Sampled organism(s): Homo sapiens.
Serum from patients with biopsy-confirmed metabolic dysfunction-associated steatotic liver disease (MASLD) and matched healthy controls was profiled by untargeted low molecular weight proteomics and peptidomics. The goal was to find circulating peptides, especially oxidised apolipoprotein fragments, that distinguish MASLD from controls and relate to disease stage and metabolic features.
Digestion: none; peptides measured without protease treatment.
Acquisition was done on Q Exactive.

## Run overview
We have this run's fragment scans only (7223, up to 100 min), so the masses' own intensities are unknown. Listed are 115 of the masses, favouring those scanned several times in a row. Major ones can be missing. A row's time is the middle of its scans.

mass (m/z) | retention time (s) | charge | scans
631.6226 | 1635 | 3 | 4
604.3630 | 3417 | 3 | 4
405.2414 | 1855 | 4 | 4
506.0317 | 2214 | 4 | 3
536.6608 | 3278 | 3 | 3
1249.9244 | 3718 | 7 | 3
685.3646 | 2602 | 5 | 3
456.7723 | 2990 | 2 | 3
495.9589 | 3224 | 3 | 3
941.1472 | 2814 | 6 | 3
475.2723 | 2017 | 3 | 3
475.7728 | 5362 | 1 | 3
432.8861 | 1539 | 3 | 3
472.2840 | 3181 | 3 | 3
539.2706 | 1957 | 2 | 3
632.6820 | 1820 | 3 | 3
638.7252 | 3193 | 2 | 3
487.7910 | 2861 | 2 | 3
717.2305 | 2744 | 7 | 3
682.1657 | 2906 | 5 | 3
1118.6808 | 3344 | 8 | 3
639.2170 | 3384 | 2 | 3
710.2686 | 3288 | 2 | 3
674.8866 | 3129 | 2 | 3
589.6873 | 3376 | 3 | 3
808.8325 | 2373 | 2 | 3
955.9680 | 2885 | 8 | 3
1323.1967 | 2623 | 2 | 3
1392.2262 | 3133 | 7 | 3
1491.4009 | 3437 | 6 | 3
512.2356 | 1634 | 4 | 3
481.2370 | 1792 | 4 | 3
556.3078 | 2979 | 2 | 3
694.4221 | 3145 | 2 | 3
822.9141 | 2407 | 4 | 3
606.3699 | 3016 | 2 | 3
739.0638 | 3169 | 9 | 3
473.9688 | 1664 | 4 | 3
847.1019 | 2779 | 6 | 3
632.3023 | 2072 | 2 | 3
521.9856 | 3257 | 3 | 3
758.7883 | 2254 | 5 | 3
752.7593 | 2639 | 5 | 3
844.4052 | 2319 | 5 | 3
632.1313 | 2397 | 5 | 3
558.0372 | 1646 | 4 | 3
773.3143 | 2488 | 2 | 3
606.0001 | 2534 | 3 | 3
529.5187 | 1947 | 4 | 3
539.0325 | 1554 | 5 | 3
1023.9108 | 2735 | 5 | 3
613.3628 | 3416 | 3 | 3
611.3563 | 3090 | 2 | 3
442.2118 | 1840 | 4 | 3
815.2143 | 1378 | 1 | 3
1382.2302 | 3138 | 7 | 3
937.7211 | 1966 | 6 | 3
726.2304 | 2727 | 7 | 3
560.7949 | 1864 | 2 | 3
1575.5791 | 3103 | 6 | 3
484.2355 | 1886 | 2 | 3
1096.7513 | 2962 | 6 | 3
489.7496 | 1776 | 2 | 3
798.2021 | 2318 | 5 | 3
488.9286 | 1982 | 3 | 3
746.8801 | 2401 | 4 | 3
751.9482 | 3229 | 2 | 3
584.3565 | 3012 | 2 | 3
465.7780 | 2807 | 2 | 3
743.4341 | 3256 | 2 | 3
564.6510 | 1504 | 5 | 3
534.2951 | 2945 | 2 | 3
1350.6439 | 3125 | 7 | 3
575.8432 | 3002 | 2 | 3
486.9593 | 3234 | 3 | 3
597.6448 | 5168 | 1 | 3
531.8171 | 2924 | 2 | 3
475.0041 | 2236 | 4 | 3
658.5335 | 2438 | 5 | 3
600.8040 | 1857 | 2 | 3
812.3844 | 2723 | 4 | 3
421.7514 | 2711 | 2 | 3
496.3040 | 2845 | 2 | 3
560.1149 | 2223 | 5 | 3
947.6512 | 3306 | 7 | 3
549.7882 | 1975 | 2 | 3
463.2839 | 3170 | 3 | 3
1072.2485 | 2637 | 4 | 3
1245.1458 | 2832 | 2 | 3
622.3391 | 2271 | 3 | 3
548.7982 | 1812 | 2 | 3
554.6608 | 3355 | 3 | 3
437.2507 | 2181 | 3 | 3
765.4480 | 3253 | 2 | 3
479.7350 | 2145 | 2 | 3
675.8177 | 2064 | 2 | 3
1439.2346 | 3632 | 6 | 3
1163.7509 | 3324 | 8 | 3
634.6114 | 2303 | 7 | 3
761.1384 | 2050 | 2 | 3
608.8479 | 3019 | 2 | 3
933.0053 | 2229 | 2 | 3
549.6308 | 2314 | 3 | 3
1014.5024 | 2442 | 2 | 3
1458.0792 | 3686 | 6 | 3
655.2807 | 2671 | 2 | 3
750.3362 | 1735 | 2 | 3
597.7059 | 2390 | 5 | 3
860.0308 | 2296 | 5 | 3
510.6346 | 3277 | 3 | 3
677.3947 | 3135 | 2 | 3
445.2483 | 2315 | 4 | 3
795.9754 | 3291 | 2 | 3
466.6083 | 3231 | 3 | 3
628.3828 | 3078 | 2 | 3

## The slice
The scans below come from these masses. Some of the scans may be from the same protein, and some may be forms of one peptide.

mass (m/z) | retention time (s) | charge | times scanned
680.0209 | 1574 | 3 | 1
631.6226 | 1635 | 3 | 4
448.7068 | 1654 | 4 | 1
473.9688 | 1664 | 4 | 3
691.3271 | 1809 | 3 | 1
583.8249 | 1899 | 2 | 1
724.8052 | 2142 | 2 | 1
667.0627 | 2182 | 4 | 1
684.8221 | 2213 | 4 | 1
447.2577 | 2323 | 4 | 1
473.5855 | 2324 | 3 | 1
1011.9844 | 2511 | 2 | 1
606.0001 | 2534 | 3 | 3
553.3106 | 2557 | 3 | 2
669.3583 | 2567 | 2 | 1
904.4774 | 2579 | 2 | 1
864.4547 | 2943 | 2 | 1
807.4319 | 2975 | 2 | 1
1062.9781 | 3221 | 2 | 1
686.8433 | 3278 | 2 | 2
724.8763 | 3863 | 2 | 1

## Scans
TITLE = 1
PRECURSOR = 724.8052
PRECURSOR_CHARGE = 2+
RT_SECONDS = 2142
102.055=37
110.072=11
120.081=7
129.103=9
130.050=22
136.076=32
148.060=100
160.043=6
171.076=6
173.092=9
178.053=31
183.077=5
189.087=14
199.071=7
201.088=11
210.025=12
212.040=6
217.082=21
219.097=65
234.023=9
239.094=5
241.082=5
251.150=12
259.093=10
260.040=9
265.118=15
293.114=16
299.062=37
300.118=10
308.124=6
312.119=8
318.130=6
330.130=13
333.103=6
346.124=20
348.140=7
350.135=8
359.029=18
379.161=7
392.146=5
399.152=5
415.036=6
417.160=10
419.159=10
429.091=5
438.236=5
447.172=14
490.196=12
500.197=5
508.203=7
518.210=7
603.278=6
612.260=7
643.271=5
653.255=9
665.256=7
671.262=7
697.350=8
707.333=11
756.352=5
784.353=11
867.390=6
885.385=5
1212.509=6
ID: YEGSYALTSEEAE [95%]
From: Caveolae-associated protein 2 (CAVIN2, O95810)
Peak identities: 148.060: y1; 219.097: y2; 102.055: imm(E); 136.076: imm(Y); 130.050: y1-H2O; 217.082: int SE; 346.124: int SEE; 293.114: b2; 265.118: a2; 189.087: int TS; 447.172: int TSEE; 330.130: y3-H2O; 201.088: y2-H2O; 784.353: b7; 300.118: int TSE-H2O; 419.159: b4-H2O; 417.160: int SEEA; 259.093: int EE; 653.255: b6-H2O; 350.135: b3; 379.161: int GSYA; 348.140: y3; 671.262: b6; 665.256: y6; 199.071: int SE-H2O; 318.130: int TSE; 867.390: b8-H2O; 308.124: int GSY; 171.076: int TS-H2O; 1212.509: b11-H2O; 885.385: b8; 241.082: int EE-H2O; 643.271: a6; 756.352: a7

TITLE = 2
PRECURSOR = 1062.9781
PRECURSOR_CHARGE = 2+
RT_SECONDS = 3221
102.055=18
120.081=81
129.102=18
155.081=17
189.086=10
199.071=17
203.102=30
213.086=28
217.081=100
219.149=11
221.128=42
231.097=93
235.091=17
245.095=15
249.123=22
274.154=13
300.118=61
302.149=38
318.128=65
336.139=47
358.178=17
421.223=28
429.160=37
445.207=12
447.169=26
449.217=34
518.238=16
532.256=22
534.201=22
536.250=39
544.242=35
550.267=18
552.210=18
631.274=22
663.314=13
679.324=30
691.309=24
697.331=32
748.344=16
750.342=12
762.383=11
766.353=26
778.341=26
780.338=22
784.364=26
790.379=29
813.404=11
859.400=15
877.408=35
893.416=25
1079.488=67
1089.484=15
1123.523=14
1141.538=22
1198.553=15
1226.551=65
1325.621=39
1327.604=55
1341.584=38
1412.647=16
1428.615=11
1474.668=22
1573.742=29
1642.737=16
ID: TFPGFFSPM[Oxidation]LGEFVSETES [98%]
From: Fibrinogen alpha chain (FGA, P02671)
Peak identities: 217.081: y2-H2O; 231.097: int ET; 120.081: imm(F); 1079.488: y10-H2O; 318.128: y3-H2O; 1327.604: b12; 336.139: y3; 221.128: a2; 536.250: int PGFFS; 302.149: int FPG; 1341.584: y12; 544.242: int PM[Oxidation]LGE; 449.217: int FPGF; 697.331: b6; 679.324: b6-H2O; 203.102: int ET-CO; 1573.742: b14; 213.086: int ET-H2O; 766.353: b7-H2O; 784.364: b7; 447.169: y4-H2O; 691.309: int PM[Oxidation]LGEF; 1474.668: b13; 532.256: b5-H2O; 1141.538: b10; 534.201: y5-H2O; 249.123: b2; 780.338: y7-H2O; 102.055: imm(E); 550.267: b5; 552.210: y5; 155.081: int PG; 235.091: y2; 358.178: int PM[Oxidation]L; 1198.553: b11; 245.095: int PM[Oxidation]; 1123.523: b10-H2O; 445.207: int SPM[Oxidation]L; 1428.615: y13

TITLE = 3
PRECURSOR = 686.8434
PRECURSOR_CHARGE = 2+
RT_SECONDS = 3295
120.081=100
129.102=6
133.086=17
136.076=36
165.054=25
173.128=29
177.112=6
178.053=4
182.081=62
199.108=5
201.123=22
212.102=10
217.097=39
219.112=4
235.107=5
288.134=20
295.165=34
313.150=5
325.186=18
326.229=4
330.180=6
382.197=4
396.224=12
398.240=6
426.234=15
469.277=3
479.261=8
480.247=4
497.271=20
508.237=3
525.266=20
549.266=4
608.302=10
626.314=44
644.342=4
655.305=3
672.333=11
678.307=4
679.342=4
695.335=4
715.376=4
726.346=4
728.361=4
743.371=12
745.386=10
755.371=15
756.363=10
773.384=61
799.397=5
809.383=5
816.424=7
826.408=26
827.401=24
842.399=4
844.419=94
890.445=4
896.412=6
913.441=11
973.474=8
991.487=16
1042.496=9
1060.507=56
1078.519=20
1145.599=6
ID: TPNLAEFAFSLY [99%]
From: Alpha-1-antitrypsin (SERPINA1, P01009)
Peak identities: 120.081: imm(F); 844.419: b8; 182.081: y1; 773.384: b7; 1060.507: b10-H2O; 626.314: b6; 217.097: int FS-H2O; 136.076: imm(Y); 295.165: y2; 173.128: int SL-CO; 826.408: b8-H2O; 201.123: int SL; 525.266: int PNLAE; 497.271: b5; 1078.519: b10; 325.186: int PNL; 991.487: b9; 426.234: b4; 755.371: b7-H2O; 396.224: int PNLA; 672.333: int PNLAEF; 608.302: b6-H2O; 212.102: int PN; 745.386: a7; 973.474: b9-H2O; 479.261: b5-H2O; 816.424: a8; 398.240: a4; 313.150: b3; 199.108: b2; 235.107: int FS; 480.247: b5-NH3; 219.112: int FA; 382.197: y3; 469.277: a5

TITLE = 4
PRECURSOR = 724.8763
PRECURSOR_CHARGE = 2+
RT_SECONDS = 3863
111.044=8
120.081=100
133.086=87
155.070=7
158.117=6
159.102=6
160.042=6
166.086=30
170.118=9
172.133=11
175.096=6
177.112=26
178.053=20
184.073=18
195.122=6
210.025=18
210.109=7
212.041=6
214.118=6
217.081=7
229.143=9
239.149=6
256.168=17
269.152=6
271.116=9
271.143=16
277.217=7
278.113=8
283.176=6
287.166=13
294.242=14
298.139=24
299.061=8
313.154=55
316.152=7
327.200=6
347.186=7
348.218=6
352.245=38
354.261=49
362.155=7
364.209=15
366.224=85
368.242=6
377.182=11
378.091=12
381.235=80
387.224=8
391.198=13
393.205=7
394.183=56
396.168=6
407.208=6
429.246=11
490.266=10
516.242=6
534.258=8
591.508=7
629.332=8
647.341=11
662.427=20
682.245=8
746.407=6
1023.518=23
ID: DTVFALVNYIFF [99%]
From: Alpha-1-antitrypsin (SERPINA1, P01009)
Peak identities: 120.081: imm(F); 313.154: y2; 166.086: y1; 298.139: b3-H2O; 1023.518: b9; 391.198: int NYI; 377.182: int VNY; 647.341: b6; 490.266: int LVNY; 534.258: b5; 629.332: b6-H2O; 217.081: b2; 316.152: b3; 746.407: b7; 327.200: int LVN; 516.242: b5-H2O

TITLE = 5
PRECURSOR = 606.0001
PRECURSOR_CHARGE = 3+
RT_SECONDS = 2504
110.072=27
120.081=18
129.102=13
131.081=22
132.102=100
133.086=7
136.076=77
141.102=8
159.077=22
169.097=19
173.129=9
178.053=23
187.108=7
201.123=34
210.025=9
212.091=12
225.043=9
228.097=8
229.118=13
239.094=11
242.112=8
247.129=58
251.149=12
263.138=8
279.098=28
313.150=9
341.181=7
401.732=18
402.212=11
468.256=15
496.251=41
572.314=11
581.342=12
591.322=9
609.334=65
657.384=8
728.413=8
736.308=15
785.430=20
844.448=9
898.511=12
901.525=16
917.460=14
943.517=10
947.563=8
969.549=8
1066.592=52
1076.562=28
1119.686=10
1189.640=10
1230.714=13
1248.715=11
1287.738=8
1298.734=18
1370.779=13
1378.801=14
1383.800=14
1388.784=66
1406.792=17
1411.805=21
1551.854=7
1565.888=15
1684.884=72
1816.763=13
ID: SASLHLPKLSITGTYDL [99%]
From: Alpha-1-antitrypsin (SERPINA1, P01009)
Peak identities: 132.102: y1; 136.076: imm(Y); 1684.884: b16; 1388.784: b14-H2O; 609.334: b6; 247.129: y2; 496.251: b5; 201.123: int SL; 279.098: int YD; 110.072: imm(H); 159.077: b2; 131.081: a2; 785.430: b15²⁺; 1406.792: b14; 468.256: a5; 1378.801: a14; 229.118: y2-H2O; 1230.714: b12-H2O; 581.342: a6; 251.149: int LH; 1248.715: b12; 1189.640: y11-H2O; 591.322: b6-H2O; 173.129: int SL-CO; 228.097: b3-H2O; 947.563: b9; 1287.738: b13-H2O; 1551.854: b15-H2O; 341.181: b4-H2O

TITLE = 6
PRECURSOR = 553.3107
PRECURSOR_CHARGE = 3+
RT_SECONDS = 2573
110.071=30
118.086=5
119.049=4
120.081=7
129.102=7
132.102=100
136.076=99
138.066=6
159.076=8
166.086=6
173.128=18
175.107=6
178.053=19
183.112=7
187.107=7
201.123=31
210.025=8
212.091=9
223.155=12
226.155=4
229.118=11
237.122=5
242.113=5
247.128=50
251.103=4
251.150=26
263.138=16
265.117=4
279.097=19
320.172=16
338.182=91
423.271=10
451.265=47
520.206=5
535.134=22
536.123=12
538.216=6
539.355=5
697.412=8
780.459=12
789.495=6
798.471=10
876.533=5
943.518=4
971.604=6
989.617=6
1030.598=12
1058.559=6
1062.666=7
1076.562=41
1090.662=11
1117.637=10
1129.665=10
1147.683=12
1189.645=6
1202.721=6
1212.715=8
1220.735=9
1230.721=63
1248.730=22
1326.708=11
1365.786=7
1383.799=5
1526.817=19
Against scan 5, this peptide measures about 158.07 Da lighter. Shared peaks include that scan's y1 and y2. Moved by the same mass: that scan's b5 to 338.182 (b3 here), b6 to 451.265 (b4 here), b9 to 789.495 (b7 here), b12 to 1090.662 (b10 here), b14 to 1248.730 (b12 here).
ID: SLHLPKLSITGTYDL [99%]
From: Alpha-1-antitrypsin (SERPINA1, P01009)
Peak identities: 132.102: y1; 136.076: imm(Y); 338.182: b3; 1230.721: b12-H2O; 247.128: y2; 451.265: b4; 201.123: b2; 110.071: imm(H); 251.150: int LH; 1248.730: b12; 279.097: int YD; 1526.817: b14; 173.128: a2; 320.172: b3-H2O; 1147.683: b11; 223.155: int LH-CO; 1090.662: b10; 229.118: y2-H2O; 423.271: a4; 1129.665: b11-H2O; 1220.735: a12; 159.076: int TG; 1062.666: a10; 183.112: b2-H2O; 989.617: b9; 1189.645: y11-H2O; 789.495: b7; 971.604: b9-H2O; 237.122: int TY-CO; 539.355: int PKLSI; 876.533: b8; 251.103: int YD-CO; 265.117: int TY; 226.155: int PK

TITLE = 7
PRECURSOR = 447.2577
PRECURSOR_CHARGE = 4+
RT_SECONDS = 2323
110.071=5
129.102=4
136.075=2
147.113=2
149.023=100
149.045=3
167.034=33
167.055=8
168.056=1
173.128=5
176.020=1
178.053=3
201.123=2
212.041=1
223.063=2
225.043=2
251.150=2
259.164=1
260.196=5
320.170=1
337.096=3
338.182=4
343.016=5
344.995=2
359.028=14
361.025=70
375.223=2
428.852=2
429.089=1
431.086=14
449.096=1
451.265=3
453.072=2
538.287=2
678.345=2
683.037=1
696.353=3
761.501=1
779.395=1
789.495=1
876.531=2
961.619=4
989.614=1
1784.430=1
Against scan 6, this peptide measures about 128.09 Da heavier. The peaks in common include that scan's b2, b3, b4, b7, b8 and b9. Moved by the same mass: that scan's y1 to 260.196 (y2 here), y2 to 375.223 (y3 here).
ID: SLHLPKLSITGTYDLK [90%]
From: Alpha-1-antitrypsin (SERPINA1, P01009)
Peak identities: 260.196: y2; 173.128: a2; 110.071: imm(H); 129.102: y1-H2O; 338.182: b3; 961.619: a9; 451.265: b4; 696.353: y6; 201.123: b2; 538.287: y4; 876.531: b8; 375.223: y3; 136.075: imm(Y); 147.113: y1; 678.345: y6-H2O; 989.614: b9; 761.501: a7; 779.395: y7-H2O; 789.495: b7; 320.170: y5²⁺

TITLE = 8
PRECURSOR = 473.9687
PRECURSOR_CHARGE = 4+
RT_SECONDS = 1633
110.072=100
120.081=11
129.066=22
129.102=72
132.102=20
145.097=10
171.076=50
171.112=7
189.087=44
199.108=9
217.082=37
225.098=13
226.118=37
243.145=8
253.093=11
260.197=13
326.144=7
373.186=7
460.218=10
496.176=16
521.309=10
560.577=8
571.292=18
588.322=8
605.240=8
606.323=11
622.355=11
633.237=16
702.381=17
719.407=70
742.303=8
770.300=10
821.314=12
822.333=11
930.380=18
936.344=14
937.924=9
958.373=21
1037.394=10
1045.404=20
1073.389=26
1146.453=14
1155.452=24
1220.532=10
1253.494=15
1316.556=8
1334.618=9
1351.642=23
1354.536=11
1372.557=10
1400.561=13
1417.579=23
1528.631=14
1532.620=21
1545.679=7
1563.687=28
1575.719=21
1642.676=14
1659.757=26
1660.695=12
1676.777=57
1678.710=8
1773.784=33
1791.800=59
ID: TDTSHHDQDHPTFNKI [99%]
From: Alpha-1-antitrypsin (SERPINA1, P01009)
Peak identities: 110.072: imm(H); 719.407: y6; 1791.800: y15; 1676.777: y14; 189.087: a2; 217.082: b2; 1773.784: y15-H2O; 1659.757: y14-NH3; 1351.642: y11; 1575.719: y13; 132.102: y1; 702.381: y6-NH3; 496.176: int HDQD; 1253.494: b11-H2O; 225.098: int SH; 260.197: y2; 253.093: int HD; 622.355: y5; 1354.536: b12-H2O; 120.081: imm(F); 521.309: y4; 1037.394: b9; 1372.557: b12; 460.218: int PTFN; 1334.618: y11-NH3; 199.108: int PT; 243.145: int NK; 171.112: int PT-CO; 326.144: int TSH

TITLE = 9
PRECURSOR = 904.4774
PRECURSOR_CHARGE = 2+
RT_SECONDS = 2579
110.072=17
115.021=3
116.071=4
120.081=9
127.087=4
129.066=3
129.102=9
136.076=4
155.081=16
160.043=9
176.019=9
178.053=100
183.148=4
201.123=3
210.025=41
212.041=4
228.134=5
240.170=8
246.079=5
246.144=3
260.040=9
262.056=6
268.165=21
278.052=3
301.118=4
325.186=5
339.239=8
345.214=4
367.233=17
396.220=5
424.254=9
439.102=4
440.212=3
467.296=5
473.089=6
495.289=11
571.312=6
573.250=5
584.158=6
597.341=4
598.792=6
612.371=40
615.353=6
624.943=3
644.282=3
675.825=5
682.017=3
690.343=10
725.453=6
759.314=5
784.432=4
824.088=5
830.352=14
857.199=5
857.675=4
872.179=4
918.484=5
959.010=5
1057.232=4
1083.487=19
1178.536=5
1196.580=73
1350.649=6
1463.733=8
ID: KEGEEADAPGVIPGIVGAV [99%]
From: CD99 antigen (CD99, P14209)
Peak identities: 1196.580: b12; 612.371: y7; 268.165: int IPG; 1083.487: b11; 367.233: int PGVI; 830.352: b8; 495.289: int PGIVGA; 424.254: int PGIVG; 1463.733: b15; 1350.649: b14; 725.453: y8; 598.792: b12²⁺; 675.825: b14²⁺; 759.314: b7; 573.250: b5; 325.186: int APGV; 228.134: y3-H2O; 345.214: y4; 246.144: y3; 644.282: b6

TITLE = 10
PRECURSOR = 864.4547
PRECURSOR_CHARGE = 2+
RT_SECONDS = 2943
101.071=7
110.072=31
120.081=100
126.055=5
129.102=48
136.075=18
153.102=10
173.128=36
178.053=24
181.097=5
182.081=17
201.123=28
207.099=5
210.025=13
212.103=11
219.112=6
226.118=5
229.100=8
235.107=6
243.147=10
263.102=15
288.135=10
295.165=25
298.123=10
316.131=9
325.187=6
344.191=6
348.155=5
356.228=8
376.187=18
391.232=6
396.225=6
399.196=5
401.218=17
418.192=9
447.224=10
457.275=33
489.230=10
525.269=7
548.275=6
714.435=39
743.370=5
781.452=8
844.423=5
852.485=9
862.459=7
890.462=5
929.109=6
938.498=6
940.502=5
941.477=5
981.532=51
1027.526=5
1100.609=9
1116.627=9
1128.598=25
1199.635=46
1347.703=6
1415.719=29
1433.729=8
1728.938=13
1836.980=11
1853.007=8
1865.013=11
Relative to scan 3, the neutral mass is about 355.22 Da heavier. The peaks in common include scan 3's y1 and y2. Shifted by that mass: that scan's b4 to 781.452 (b7 here), b5 to 852.485 (b8 here), b6 to 981.532 (b9 here), b7 to 1128.598 (b10 here), b8 to 1199.635 (b11 here).
ID: NKITPNLAEFAFSLY [99%]
From: Alpha-1-antitrypsin (SERPINA1, P01009)
Peak identities: 120.081: imm(F); 981.532: b9; 1199.635: b11; 173.128: int SL-CO; 457.275: b4; 1415.719: b13-H2O; 201.123: int SL; 1128.598: b10; 295.165: y2; 136.075: imm(Y); 182.081: y1; 212.103: int PN; 243.147: b2; 852.485: b8; 1100.609: a10; 781.452: b7; 1433.729: b13; 356.228: b3; 396.225: int PNLA; 391.232: b7²⁺; 219.112: int FA; 325.187: int PNL; 235.107: int FS; 226.118: b2-NH3; 348.155: int AEF

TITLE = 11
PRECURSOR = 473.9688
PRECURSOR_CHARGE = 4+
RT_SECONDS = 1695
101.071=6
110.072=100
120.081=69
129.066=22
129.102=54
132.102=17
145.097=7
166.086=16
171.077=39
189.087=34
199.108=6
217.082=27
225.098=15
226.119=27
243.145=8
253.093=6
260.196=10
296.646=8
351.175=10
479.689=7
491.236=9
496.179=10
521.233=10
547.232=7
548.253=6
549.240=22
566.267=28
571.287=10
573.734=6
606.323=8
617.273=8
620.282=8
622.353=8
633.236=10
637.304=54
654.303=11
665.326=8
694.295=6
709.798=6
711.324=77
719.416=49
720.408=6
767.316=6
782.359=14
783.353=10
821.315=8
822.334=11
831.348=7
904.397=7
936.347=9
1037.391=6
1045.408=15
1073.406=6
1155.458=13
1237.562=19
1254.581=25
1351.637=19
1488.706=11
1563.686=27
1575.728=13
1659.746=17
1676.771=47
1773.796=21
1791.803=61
Same precursor as scan 8. Recurring here: that scan's y1, y2, y5, y6, y11, y13, y14 and y15.
ID: TDTSHHDQDHPTFNKI [99%]
From: Alpha-1-antitrypsin (SERPINA1, P01009)
Peak identities: 110.072: imm(H); 120.081: imm(F); 1791.803: y15; 719.416: y6; 1676.771: y14; 189.087: a2; 217.082: b2; 1773.796: y15-H2O; 1351.637: y11; 1659.746: y14-NH3; 132.102: y1; 225.098: int SH; 1575.728: y13; 1488.706: y12; 496.179: int HDQD; 260.196: y2; 243.145: int NK; 622.353: y5; 1037.391: b9; 101.071: imm(Q); 253.093: int HD; 199.108: int PT

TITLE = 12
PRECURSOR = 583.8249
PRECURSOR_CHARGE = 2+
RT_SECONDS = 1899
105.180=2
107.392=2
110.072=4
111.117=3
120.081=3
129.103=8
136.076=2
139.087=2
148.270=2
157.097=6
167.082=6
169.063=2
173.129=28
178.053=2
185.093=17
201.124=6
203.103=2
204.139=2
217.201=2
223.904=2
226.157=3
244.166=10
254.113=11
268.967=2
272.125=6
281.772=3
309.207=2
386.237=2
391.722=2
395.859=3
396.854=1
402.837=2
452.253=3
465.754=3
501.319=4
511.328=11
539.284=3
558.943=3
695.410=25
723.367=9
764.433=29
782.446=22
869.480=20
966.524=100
ID: SLPSSPSPGLPK [99%]
From: Transforming growth factor beta-1-induced transcript 1 protein (TGFB1I1, O43294)
Peak identities: 966.524: y10; 764.433: y8-H2O; 173.129: a2; 695.410: y7; 782.446: y8; 869.480: y9; 185.093: int PS; 254.113: int PSS-H2O; 511.328: y5; 244.166: y2; 129.103: y1-H2O; 167.082: int PS-H2O; 272.125: int PSS; 201.124: b2; 157.097: int PS-CO; 452.253: int PSPGL; 226.157: y2-H2O; 391.722: y8²⁺

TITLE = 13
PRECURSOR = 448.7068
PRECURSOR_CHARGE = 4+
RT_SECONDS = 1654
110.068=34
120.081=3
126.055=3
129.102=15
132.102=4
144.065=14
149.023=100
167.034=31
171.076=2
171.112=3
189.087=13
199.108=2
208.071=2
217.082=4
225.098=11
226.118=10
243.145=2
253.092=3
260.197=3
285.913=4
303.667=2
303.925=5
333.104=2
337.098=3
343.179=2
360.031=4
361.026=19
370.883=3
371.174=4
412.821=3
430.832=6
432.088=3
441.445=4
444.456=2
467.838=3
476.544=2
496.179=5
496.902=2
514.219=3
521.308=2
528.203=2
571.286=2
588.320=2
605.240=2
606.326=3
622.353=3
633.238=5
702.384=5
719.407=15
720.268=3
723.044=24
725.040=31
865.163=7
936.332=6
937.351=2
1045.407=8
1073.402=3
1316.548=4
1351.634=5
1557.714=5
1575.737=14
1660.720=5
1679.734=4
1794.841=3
Relative to scan 8, the neutral mass is about 101.05 Da lighter. The peaks in common include that scan's y1, y2, y4, y5, y6, y11 and y13. Shifted by that mass: that scan's b9 to 936.332 (b8 here).
ID: DTSHHDQDHPTFNKI [99%]
From: Alpha-1-antitrypsin (SERPINA1, P01009)
Peak identities: 719.407: y6; 1575.737: y13; 189.087: a2; 1045.407: a9; 936.332: b8; 1351.634: y11; 702.384: y6-NH3; 1660.720: b14; 1557.714: y13-H2O; 132.102: y1; 217.082: b2; 260.197: y2; 120.081: imm(F); 622.353: y5; 1073.402: b9; 521.308: y4; 528.203: b9-H2O²⁺; 496.902: y12³⁺; 444.456: precursor-NH3⁴⁺

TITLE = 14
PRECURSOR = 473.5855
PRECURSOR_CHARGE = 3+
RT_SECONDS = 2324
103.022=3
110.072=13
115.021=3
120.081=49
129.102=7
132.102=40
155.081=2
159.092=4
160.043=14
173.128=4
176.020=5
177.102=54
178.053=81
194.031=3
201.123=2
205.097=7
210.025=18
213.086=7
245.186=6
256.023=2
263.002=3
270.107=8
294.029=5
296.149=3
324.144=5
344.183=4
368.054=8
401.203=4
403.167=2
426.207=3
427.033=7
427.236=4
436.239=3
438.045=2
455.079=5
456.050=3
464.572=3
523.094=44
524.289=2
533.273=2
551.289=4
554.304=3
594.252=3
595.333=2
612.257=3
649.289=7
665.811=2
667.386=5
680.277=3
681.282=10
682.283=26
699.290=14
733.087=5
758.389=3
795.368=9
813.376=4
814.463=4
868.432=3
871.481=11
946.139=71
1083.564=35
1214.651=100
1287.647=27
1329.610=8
ID: GFPRGDKLFGPDL [98%]
From: Alpha-2-antiplasmin (SERPINF2, P08697)
Peak identities: 1214.651: y11; 177.102: a2; 120.081: imm(F); 132.102: y1; 1287.647: b12; 871.481: b8; 270.107: int GPD; 205.097: b2; 667.386: int PRGDKL; 427.236: b8-H2O²⁺; 401.203: y4; 344.183: y3; 426.207: int PRGD; 758.389: b7; 554.304: int PRGDK; 436.239: b8²⁺

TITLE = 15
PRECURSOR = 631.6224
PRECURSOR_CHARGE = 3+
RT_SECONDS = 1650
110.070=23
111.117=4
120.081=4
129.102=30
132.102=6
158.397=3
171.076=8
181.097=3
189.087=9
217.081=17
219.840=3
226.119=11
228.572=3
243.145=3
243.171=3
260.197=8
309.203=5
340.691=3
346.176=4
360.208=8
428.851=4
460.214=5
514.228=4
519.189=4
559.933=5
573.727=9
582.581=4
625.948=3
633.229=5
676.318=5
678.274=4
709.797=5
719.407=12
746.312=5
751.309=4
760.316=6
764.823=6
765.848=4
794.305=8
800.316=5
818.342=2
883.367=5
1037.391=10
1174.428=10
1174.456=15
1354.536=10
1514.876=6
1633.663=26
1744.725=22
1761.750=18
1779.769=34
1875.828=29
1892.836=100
Same neutral mass as scan 8, at another charge and at about the same time. Recurring here: scan 8's b2, b9, y1, y2 and y6.
ID: TDTSHHDQDHPTFNKI [99%]
From: Alpha-1-antitrypsin (SERPINA1, P01009)
Peak identities: 1633.663: b14; 110.070: imm(H); 1744.725: b15-NH3; 1761.750: b15; 217.081: b2; 1174.456: b10; 719.407: y6; 1354.536: b12-H2O; 1037.391: b9; 189.087: a2; 360.208: y6²⁺; 260.197: y2; 794.305: b7; 760.316: b13²⁺; 132.102: y1; 676.318: y11²⁺; 678.274: b12-NH3²⁺; 751.309: b13-H2O²⁺; 120.081: imm(F); 346.176: int PTF; 625.948: precursor-NH3³⁺; 243.171: y2-NH3; 243.145: int NK

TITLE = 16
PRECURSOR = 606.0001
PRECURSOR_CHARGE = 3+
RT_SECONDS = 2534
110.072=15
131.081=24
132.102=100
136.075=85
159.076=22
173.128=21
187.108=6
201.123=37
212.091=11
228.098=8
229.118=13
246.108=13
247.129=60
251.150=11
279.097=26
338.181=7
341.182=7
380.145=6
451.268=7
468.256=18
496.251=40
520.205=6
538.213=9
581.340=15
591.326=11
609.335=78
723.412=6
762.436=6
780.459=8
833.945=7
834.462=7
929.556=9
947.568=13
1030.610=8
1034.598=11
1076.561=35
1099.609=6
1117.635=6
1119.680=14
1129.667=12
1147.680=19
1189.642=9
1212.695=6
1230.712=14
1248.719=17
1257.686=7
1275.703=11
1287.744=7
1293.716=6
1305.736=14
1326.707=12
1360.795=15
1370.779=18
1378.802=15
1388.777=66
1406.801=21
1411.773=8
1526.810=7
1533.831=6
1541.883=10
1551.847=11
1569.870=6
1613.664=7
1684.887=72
Same precursor as scan 5. The peaks in common include that scan's b5, b6, b9, b12, b14, b16, y1 and y2.
ID: SASLHLPKLSITGTYDL [99%]
From: Alpha-1-antitrypsin (SERPINA1, P01009)
Peak identities: 132.102: y1; 136.075: imm(Y); 609.335: b6; 1684.887: b16; 1388.777: b14-H2O; 247.129: y2; 496.251: b5; 201.123: int SL; 279.097: int YD; 131.081: a2; 159.076: b2; 1406.801: b14; 173.128: int SL-CO; 1147.680: b11; 468.256: a5; 1248.719: b12; 581.340: a6; 1378.802: a14; 110.072: imm(H); 1230.712: b12-H2O; 1119.680: a11; 229.118: y2-H2O; 246.108: b3; 947.568: b9; 1129.667: b11-H2O; 1034.598: b10; 251.150: int LH; 591.326: b6-H2O; 1551.847: b15-H2O; 1189.642: y11-H2O; 929.556: b9-H2O; 228.098: b3-H2O; 341.182: b4-H2O; 451.268: int SLHL; 833.945: b16-H2O²⁺; 338.181: int SLH; 1287.744: b13-H2O; 380.145: int TYD; 1569.870: b15

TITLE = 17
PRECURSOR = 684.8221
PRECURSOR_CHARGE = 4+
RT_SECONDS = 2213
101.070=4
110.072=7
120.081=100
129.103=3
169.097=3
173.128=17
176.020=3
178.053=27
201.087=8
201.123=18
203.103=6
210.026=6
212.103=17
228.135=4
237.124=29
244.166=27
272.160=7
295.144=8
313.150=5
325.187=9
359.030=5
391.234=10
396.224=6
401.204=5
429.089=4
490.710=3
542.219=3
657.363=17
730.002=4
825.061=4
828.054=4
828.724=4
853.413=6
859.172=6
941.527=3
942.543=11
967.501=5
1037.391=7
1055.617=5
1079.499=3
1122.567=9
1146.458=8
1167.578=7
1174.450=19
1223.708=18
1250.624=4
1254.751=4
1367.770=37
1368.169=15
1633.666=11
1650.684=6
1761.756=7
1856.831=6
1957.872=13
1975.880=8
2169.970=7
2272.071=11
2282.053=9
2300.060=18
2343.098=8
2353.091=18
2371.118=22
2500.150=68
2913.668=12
Relative to scan 15, this peptide measures about 843.41 Da heavier. The peaks in common include that scan's b9, b10, b14 and b15.
ID: TDTSHHDQDHPTFNKITPNLAEFA [90%]
From: Alpha-1-antitrypsin (SERPINA1, P01009)
Peak identities: 120.081: imm(F); 2500.150: b22; 237.124: y2; 2371.118: b21; 1174.450: b10; 2353.091: b21-H2O; 2300.060: b20; 212.103: int PN; 1957.872: b17-H2O; 1633.666: b14; 2272.071: a20; 325.187: int PNL; 2282.053: b20-H2O; 1975.880: b17; 1146.458: a10; 201.087: int AE; 2343.098: a21; 2169.970: b19-NH3; 1037.391: b9; 110.072: imm(H); 1761.756: b15; 1856.831: b16-H2O; 396.224: int PNLA; 313.150: int TPN; 101.070: imm(Q); 228.135: int NL; 542.219: b5

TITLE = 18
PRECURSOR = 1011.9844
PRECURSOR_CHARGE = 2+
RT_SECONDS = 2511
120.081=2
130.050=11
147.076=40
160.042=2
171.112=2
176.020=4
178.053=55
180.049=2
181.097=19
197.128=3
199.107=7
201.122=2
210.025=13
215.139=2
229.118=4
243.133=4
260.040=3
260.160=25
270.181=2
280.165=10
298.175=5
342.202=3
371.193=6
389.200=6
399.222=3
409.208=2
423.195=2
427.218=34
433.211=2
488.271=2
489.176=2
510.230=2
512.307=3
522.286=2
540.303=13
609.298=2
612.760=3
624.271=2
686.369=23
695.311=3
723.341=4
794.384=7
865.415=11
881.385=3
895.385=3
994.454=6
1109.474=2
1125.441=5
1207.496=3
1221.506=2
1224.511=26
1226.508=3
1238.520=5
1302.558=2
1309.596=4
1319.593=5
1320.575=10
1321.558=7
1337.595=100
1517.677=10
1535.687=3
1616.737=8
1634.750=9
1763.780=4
ID: VPPNNSNAAEDDLPTVELQ [98%]
From: Coagulation factor XIII A chain (F13A1, P00488)
Peak identities: 1337.595: b13; 147.076: y1; 427.218: int DLPT; 1224.511: b12; 260.160: y2; 686.369: y6; 181.097: int PT-H2O; 540.303: int PTVEL; 865.415: b9; 130.050: y1-NH3; 1517.677: b15-H2O; 1320.575: b13-NH3; 280.165: int PTV-H2O; 1634.750: b16; 1616.737: b16-H2O; 794.384: b8; 199.107: int PT; 994.454: b10; 371.193: y3-H2O; 389.200: y3; 298.175: int PTV; 1319.593: b13-H2O; 1309.596: a13; 229.118: int DL; 723.341: b7; 243.133: y2-NH3; 197.128: b2; 1535.687: b15; 342.202: int VEL; 1207.496: b12-NH3; 171.112: int PT-CO; 201.122: int TV; 488.271: y4; 423.195: int PPNN; 1109.474: b11; 609.298: b6; 510.230: int PPNNS; 624.271: int PPNNSN

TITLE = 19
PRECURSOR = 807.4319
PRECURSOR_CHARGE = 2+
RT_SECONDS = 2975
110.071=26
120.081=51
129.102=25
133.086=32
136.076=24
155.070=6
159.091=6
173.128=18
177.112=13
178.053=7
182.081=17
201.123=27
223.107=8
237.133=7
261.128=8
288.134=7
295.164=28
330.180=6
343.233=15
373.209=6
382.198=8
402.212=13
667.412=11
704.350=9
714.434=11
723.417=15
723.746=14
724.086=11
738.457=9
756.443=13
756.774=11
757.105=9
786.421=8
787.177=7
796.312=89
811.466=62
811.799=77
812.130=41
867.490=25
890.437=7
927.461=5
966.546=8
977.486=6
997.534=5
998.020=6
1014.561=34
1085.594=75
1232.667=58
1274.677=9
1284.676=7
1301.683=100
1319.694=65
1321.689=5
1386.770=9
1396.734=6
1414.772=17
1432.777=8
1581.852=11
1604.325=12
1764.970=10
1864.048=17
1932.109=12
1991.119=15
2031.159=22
Against scan 10, this peptide measures about 114.05 Da lighter. The peaks in common include scan 10's y1 and y2. Shifted by that mass: scan 10's b4 to 343.233 (b3 here), b7 to 667.412 (b6 here), b9 to 867.490 (b8 here), b10 to 1014.561 (b9 here), b11 to 1085.594 (b10 here).
ID: KITPNLAEFAFSLY [99%]
From: Alpha-1-antitrypsin (SERPINA1, P01009)
Peak identities: 1301.683: b12-H2O; 1085.594: b10; 1319.694: b12; 1232.667: b11; 120.081: imm(F); 1014.561: b9; 295.164: y2; 201.123: int SL; 867.490: b8; 136.076: imm(Y); 173.128: int SL-CO; 182.081: y1; 1414.772: b13-H2O; 343.233: b3; 667.412: b6; 1432.777: b13; 382.198: y3; 997.534: b9-NH3

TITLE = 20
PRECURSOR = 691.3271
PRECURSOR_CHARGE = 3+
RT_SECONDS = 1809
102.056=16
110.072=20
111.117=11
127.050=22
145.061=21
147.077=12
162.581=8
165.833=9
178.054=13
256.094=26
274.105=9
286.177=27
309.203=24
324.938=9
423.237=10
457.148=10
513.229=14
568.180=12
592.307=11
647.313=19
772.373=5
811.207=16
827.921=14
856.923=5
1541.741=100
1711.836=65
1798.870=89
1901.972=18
ID: GSESGIFTNTKESSSHHPGI [90%]
From: Fibrinogen alpha chain (FGA, P02671)
Peak identities: 1541.741: y14; 1798.870: y17; 1711.836: y16; 286.177: y3; 256.094: b3-H2O; 127.050: b2-H2O; 145.061: b2; 110.072: imm(H); 647.313: y6; 102.056: imm(E); 513.229: b6-H2O; 827.921: y15²⁺; 423.237: y4; 274.105: b3

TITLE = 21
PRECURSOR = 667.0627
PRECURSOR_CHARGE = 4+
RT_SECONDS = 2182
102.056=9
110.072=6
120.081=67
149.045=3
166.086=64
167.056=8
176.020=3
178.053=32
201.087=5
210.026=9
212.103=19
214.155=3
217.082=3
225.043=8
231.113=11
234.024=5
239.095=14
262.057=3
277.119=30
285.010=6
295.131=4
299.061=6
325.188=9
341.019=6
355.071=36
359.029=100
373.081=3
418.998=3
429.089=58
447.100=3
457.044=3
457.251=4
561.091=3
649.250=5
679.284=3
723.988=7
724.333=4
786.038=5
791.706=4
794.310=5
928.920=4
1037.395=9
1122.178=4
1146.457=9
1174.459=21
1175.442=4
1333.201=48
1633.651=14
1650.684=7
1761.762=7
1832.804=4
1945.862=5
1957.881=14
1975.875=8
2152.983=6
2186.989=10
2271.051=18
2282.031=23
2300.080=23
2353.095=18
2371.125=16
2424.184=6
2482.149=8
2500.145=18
Against scan 17, the neutral mass is about 71.04 Da lighter. The peaks in common include scan 17's b9, b10, b14, b15, b17, b20, b21 and b22. Shifted by that mass: scan 17's y2 to 166.086 (y1 here).
ID: TDTSHHDQDHPTFNKITPNLAEF [99%]
From: Alpha-1-antitrypsin (SERPINA1, P01009)
Peak identities: 120.081: imm(F); 166.086: y1; 277.119: y2-H2O; 2300.080: b20; 1174.459: b10; 212.103: int PN; 2353.095: b21-H2O; 2500.145: b22; 2371.125: b21; 1957.881: b17-H2O; 1633.651: b14; 2186.989: b19; 1037.395: b9; 102.056: imm(E); 325.188: int PNL; 1146.457: a10; 1975.875: b17; 2482.149: b22-H2O; 1761.762: b15; 110.072: imm(H); 794.310: b7; 201.087: int AE; 928.920: b16-H2O²⁺; 295.131: y2; 217.082: b2; 679.284: b6

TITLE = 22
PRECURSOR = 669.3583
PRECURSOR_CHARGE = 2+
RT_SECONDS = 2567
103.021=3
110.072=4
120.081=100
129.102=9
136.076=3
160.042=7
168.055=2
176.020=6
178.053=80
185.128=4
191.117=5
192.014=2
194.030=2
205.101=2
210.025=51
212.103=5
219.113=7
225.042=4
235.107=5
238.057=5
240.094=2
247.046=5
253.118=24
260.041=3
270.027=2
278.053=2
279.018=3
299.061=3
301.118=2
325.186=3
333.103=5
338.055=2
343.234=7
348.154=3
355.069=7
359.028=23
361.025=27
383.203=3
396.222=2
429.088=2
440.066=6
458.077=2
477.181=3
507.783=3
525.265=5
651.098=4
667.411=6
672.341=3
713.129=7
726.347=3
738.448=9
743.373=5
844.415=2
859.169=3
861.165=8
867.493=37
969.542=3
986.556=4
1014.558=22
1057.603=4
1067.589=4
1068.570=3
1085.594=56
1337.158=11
Relative to scan 19, this peptide measures about 276.15 Da lighter. The peaks in common include that scan's b3, b6, b8, b9 and b10.
ID: KITPNLAEFAFS [99%]
From: Alpha-1-antitrypsin (SERPINA1, P01009)
Peak identities: 120.081: imm(F); 1085.594: b10; 867.493: b8; 253.118: y2; 1014.558: b9; 738.448: b7; 219.113: int FA; 343.234: b3; 667.411: b6; 235.107: y2-H2O; 525.265: int PNLAE; 212.103: int PN; 191.117: int FA-CO; 1067.589: b10-H2O; 1057.603: a10; 185.128: int LA; 1068.570: b10-NH3; 507.783: b9²⁺; 325.186: int PNL; 348.154: int AEF; 396.222: int PNLA

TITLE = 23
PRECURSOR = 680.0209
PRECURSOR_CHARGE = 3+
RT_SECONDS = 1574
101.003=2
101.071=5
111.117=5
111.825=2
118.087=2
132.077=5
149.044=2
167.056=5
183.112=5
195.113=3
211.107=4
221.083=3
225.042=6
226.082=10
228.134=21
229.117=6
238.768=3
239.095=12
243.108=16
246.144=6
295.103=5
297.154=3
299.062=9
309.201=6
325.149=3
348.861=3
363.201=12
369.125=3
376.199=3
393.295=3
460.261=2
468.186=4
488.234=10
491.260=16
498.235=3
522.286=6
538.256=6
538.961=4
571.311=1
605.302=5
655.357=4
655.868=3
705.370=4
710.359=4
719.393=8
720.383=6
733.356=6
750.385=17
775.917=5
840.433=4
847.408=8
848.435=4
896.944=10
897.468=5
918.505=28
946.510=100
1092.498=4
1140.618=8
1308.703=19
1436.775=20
ID: VQEKQHPVPPPAQNQNQV [99%]
From: Zyxin (ZYX, Q15942)
Peak identities: 946.510: b8; 228.134: b2; 1436.775: b13; 1308.703: b12; 750.385: b6; 243.108: int QN; 491.260: int PPPAQ; 363.201: int PPPA; 896.944: b16²⁺; 1140.618: b10; 522.286: b9²⁺; 246.144: y2; 229.117: y2-NH3; 733.356: b6-NH3; 101.071: imm(Q); 605.302: int PPPAQN; 775.917: b14²⁺; 211.107: b2-NH3; 297.154: int PAQ; 195.113: int PP; 118.087: y1

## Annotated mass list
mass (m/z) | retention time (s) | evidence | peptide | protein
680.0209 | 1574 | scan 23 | VQEKQHPVPPPAQNQNQV | ZYX
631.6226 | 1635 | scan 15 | TDTSHHDQDHPTFNKI | SERPINA1
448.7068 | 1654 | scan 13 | DTSHHDQDHPTFNKI | SERPINA1
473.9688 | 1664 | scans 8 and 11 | TDTSHHDQDHPTFNKI | SERPINA1
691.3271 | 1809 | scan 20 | GSESGIFTNTKESSSHHPGI | FGA
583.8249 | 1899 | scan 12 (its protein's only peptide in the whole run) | SLPSSPSPGLPK | TGFB1I1 (rests on one peptide)
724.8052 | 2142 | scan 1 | YEGSYALTSEEAE | CAVIN2
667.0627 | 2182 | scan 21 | TDTSHHDQDHPTFNKITPNLAEF | SERPINA1
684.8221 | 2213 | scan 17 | TDTSHHDQDHPTFNKITPNLAEFA | SERPINA1
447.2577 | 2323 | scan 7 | SLHLPKLSITGTYDLK | SERPINA1
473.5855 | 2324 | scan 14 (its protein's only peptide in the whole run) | GFPRGDKLFGPDL | SERPINF2 (rests on one peptide)
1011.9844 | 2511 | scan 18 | VPPNNSNAAEDDLPTVELQ | F13A1
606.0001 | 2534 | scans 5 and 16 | SASLHLPKLSITGTYDL | SERPINA1
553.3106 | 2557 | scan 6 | SLHLPKLSITGTYDL | SERPINA1
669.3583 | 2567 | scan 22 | KITPNLAEFAFS | SERPINA1
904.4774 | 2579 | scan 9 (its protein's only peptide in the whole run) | KEGEEADAPGVIPGIVGAV | CD99 (rests on one peptide)
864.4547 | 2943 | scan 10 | NKITPNLAEFAFSLY | SERPINA1
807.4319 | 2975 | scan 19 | KITPNLAEFAFSLY | SERPINA1
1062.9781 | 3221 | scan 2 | TFPGFFSPM[Oxidation]LGEFVSETES | FGA
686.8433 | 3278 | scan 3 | TPNLAEFAFSLY | SERPINA1
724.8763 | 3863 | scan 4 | DTVFALVNYIFF | SERPINA1

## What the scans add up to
- Scans 2 and 20: 2 peptides of Fibrinogen alpha chain (FGA, P02671). These scans cover residues 528-546 and 548-567 of its 866 residues.
- Scans 3, 4, 5, 6, 7, 8, 10, 11, 13, 15, 16, 17, 19, 21 and 22: 12 peptides of Alpha-1-antitrypsin (SERPINA1, P01009). These scans cover residues 35-62, 203-214 and 307-324 of its 418 residues.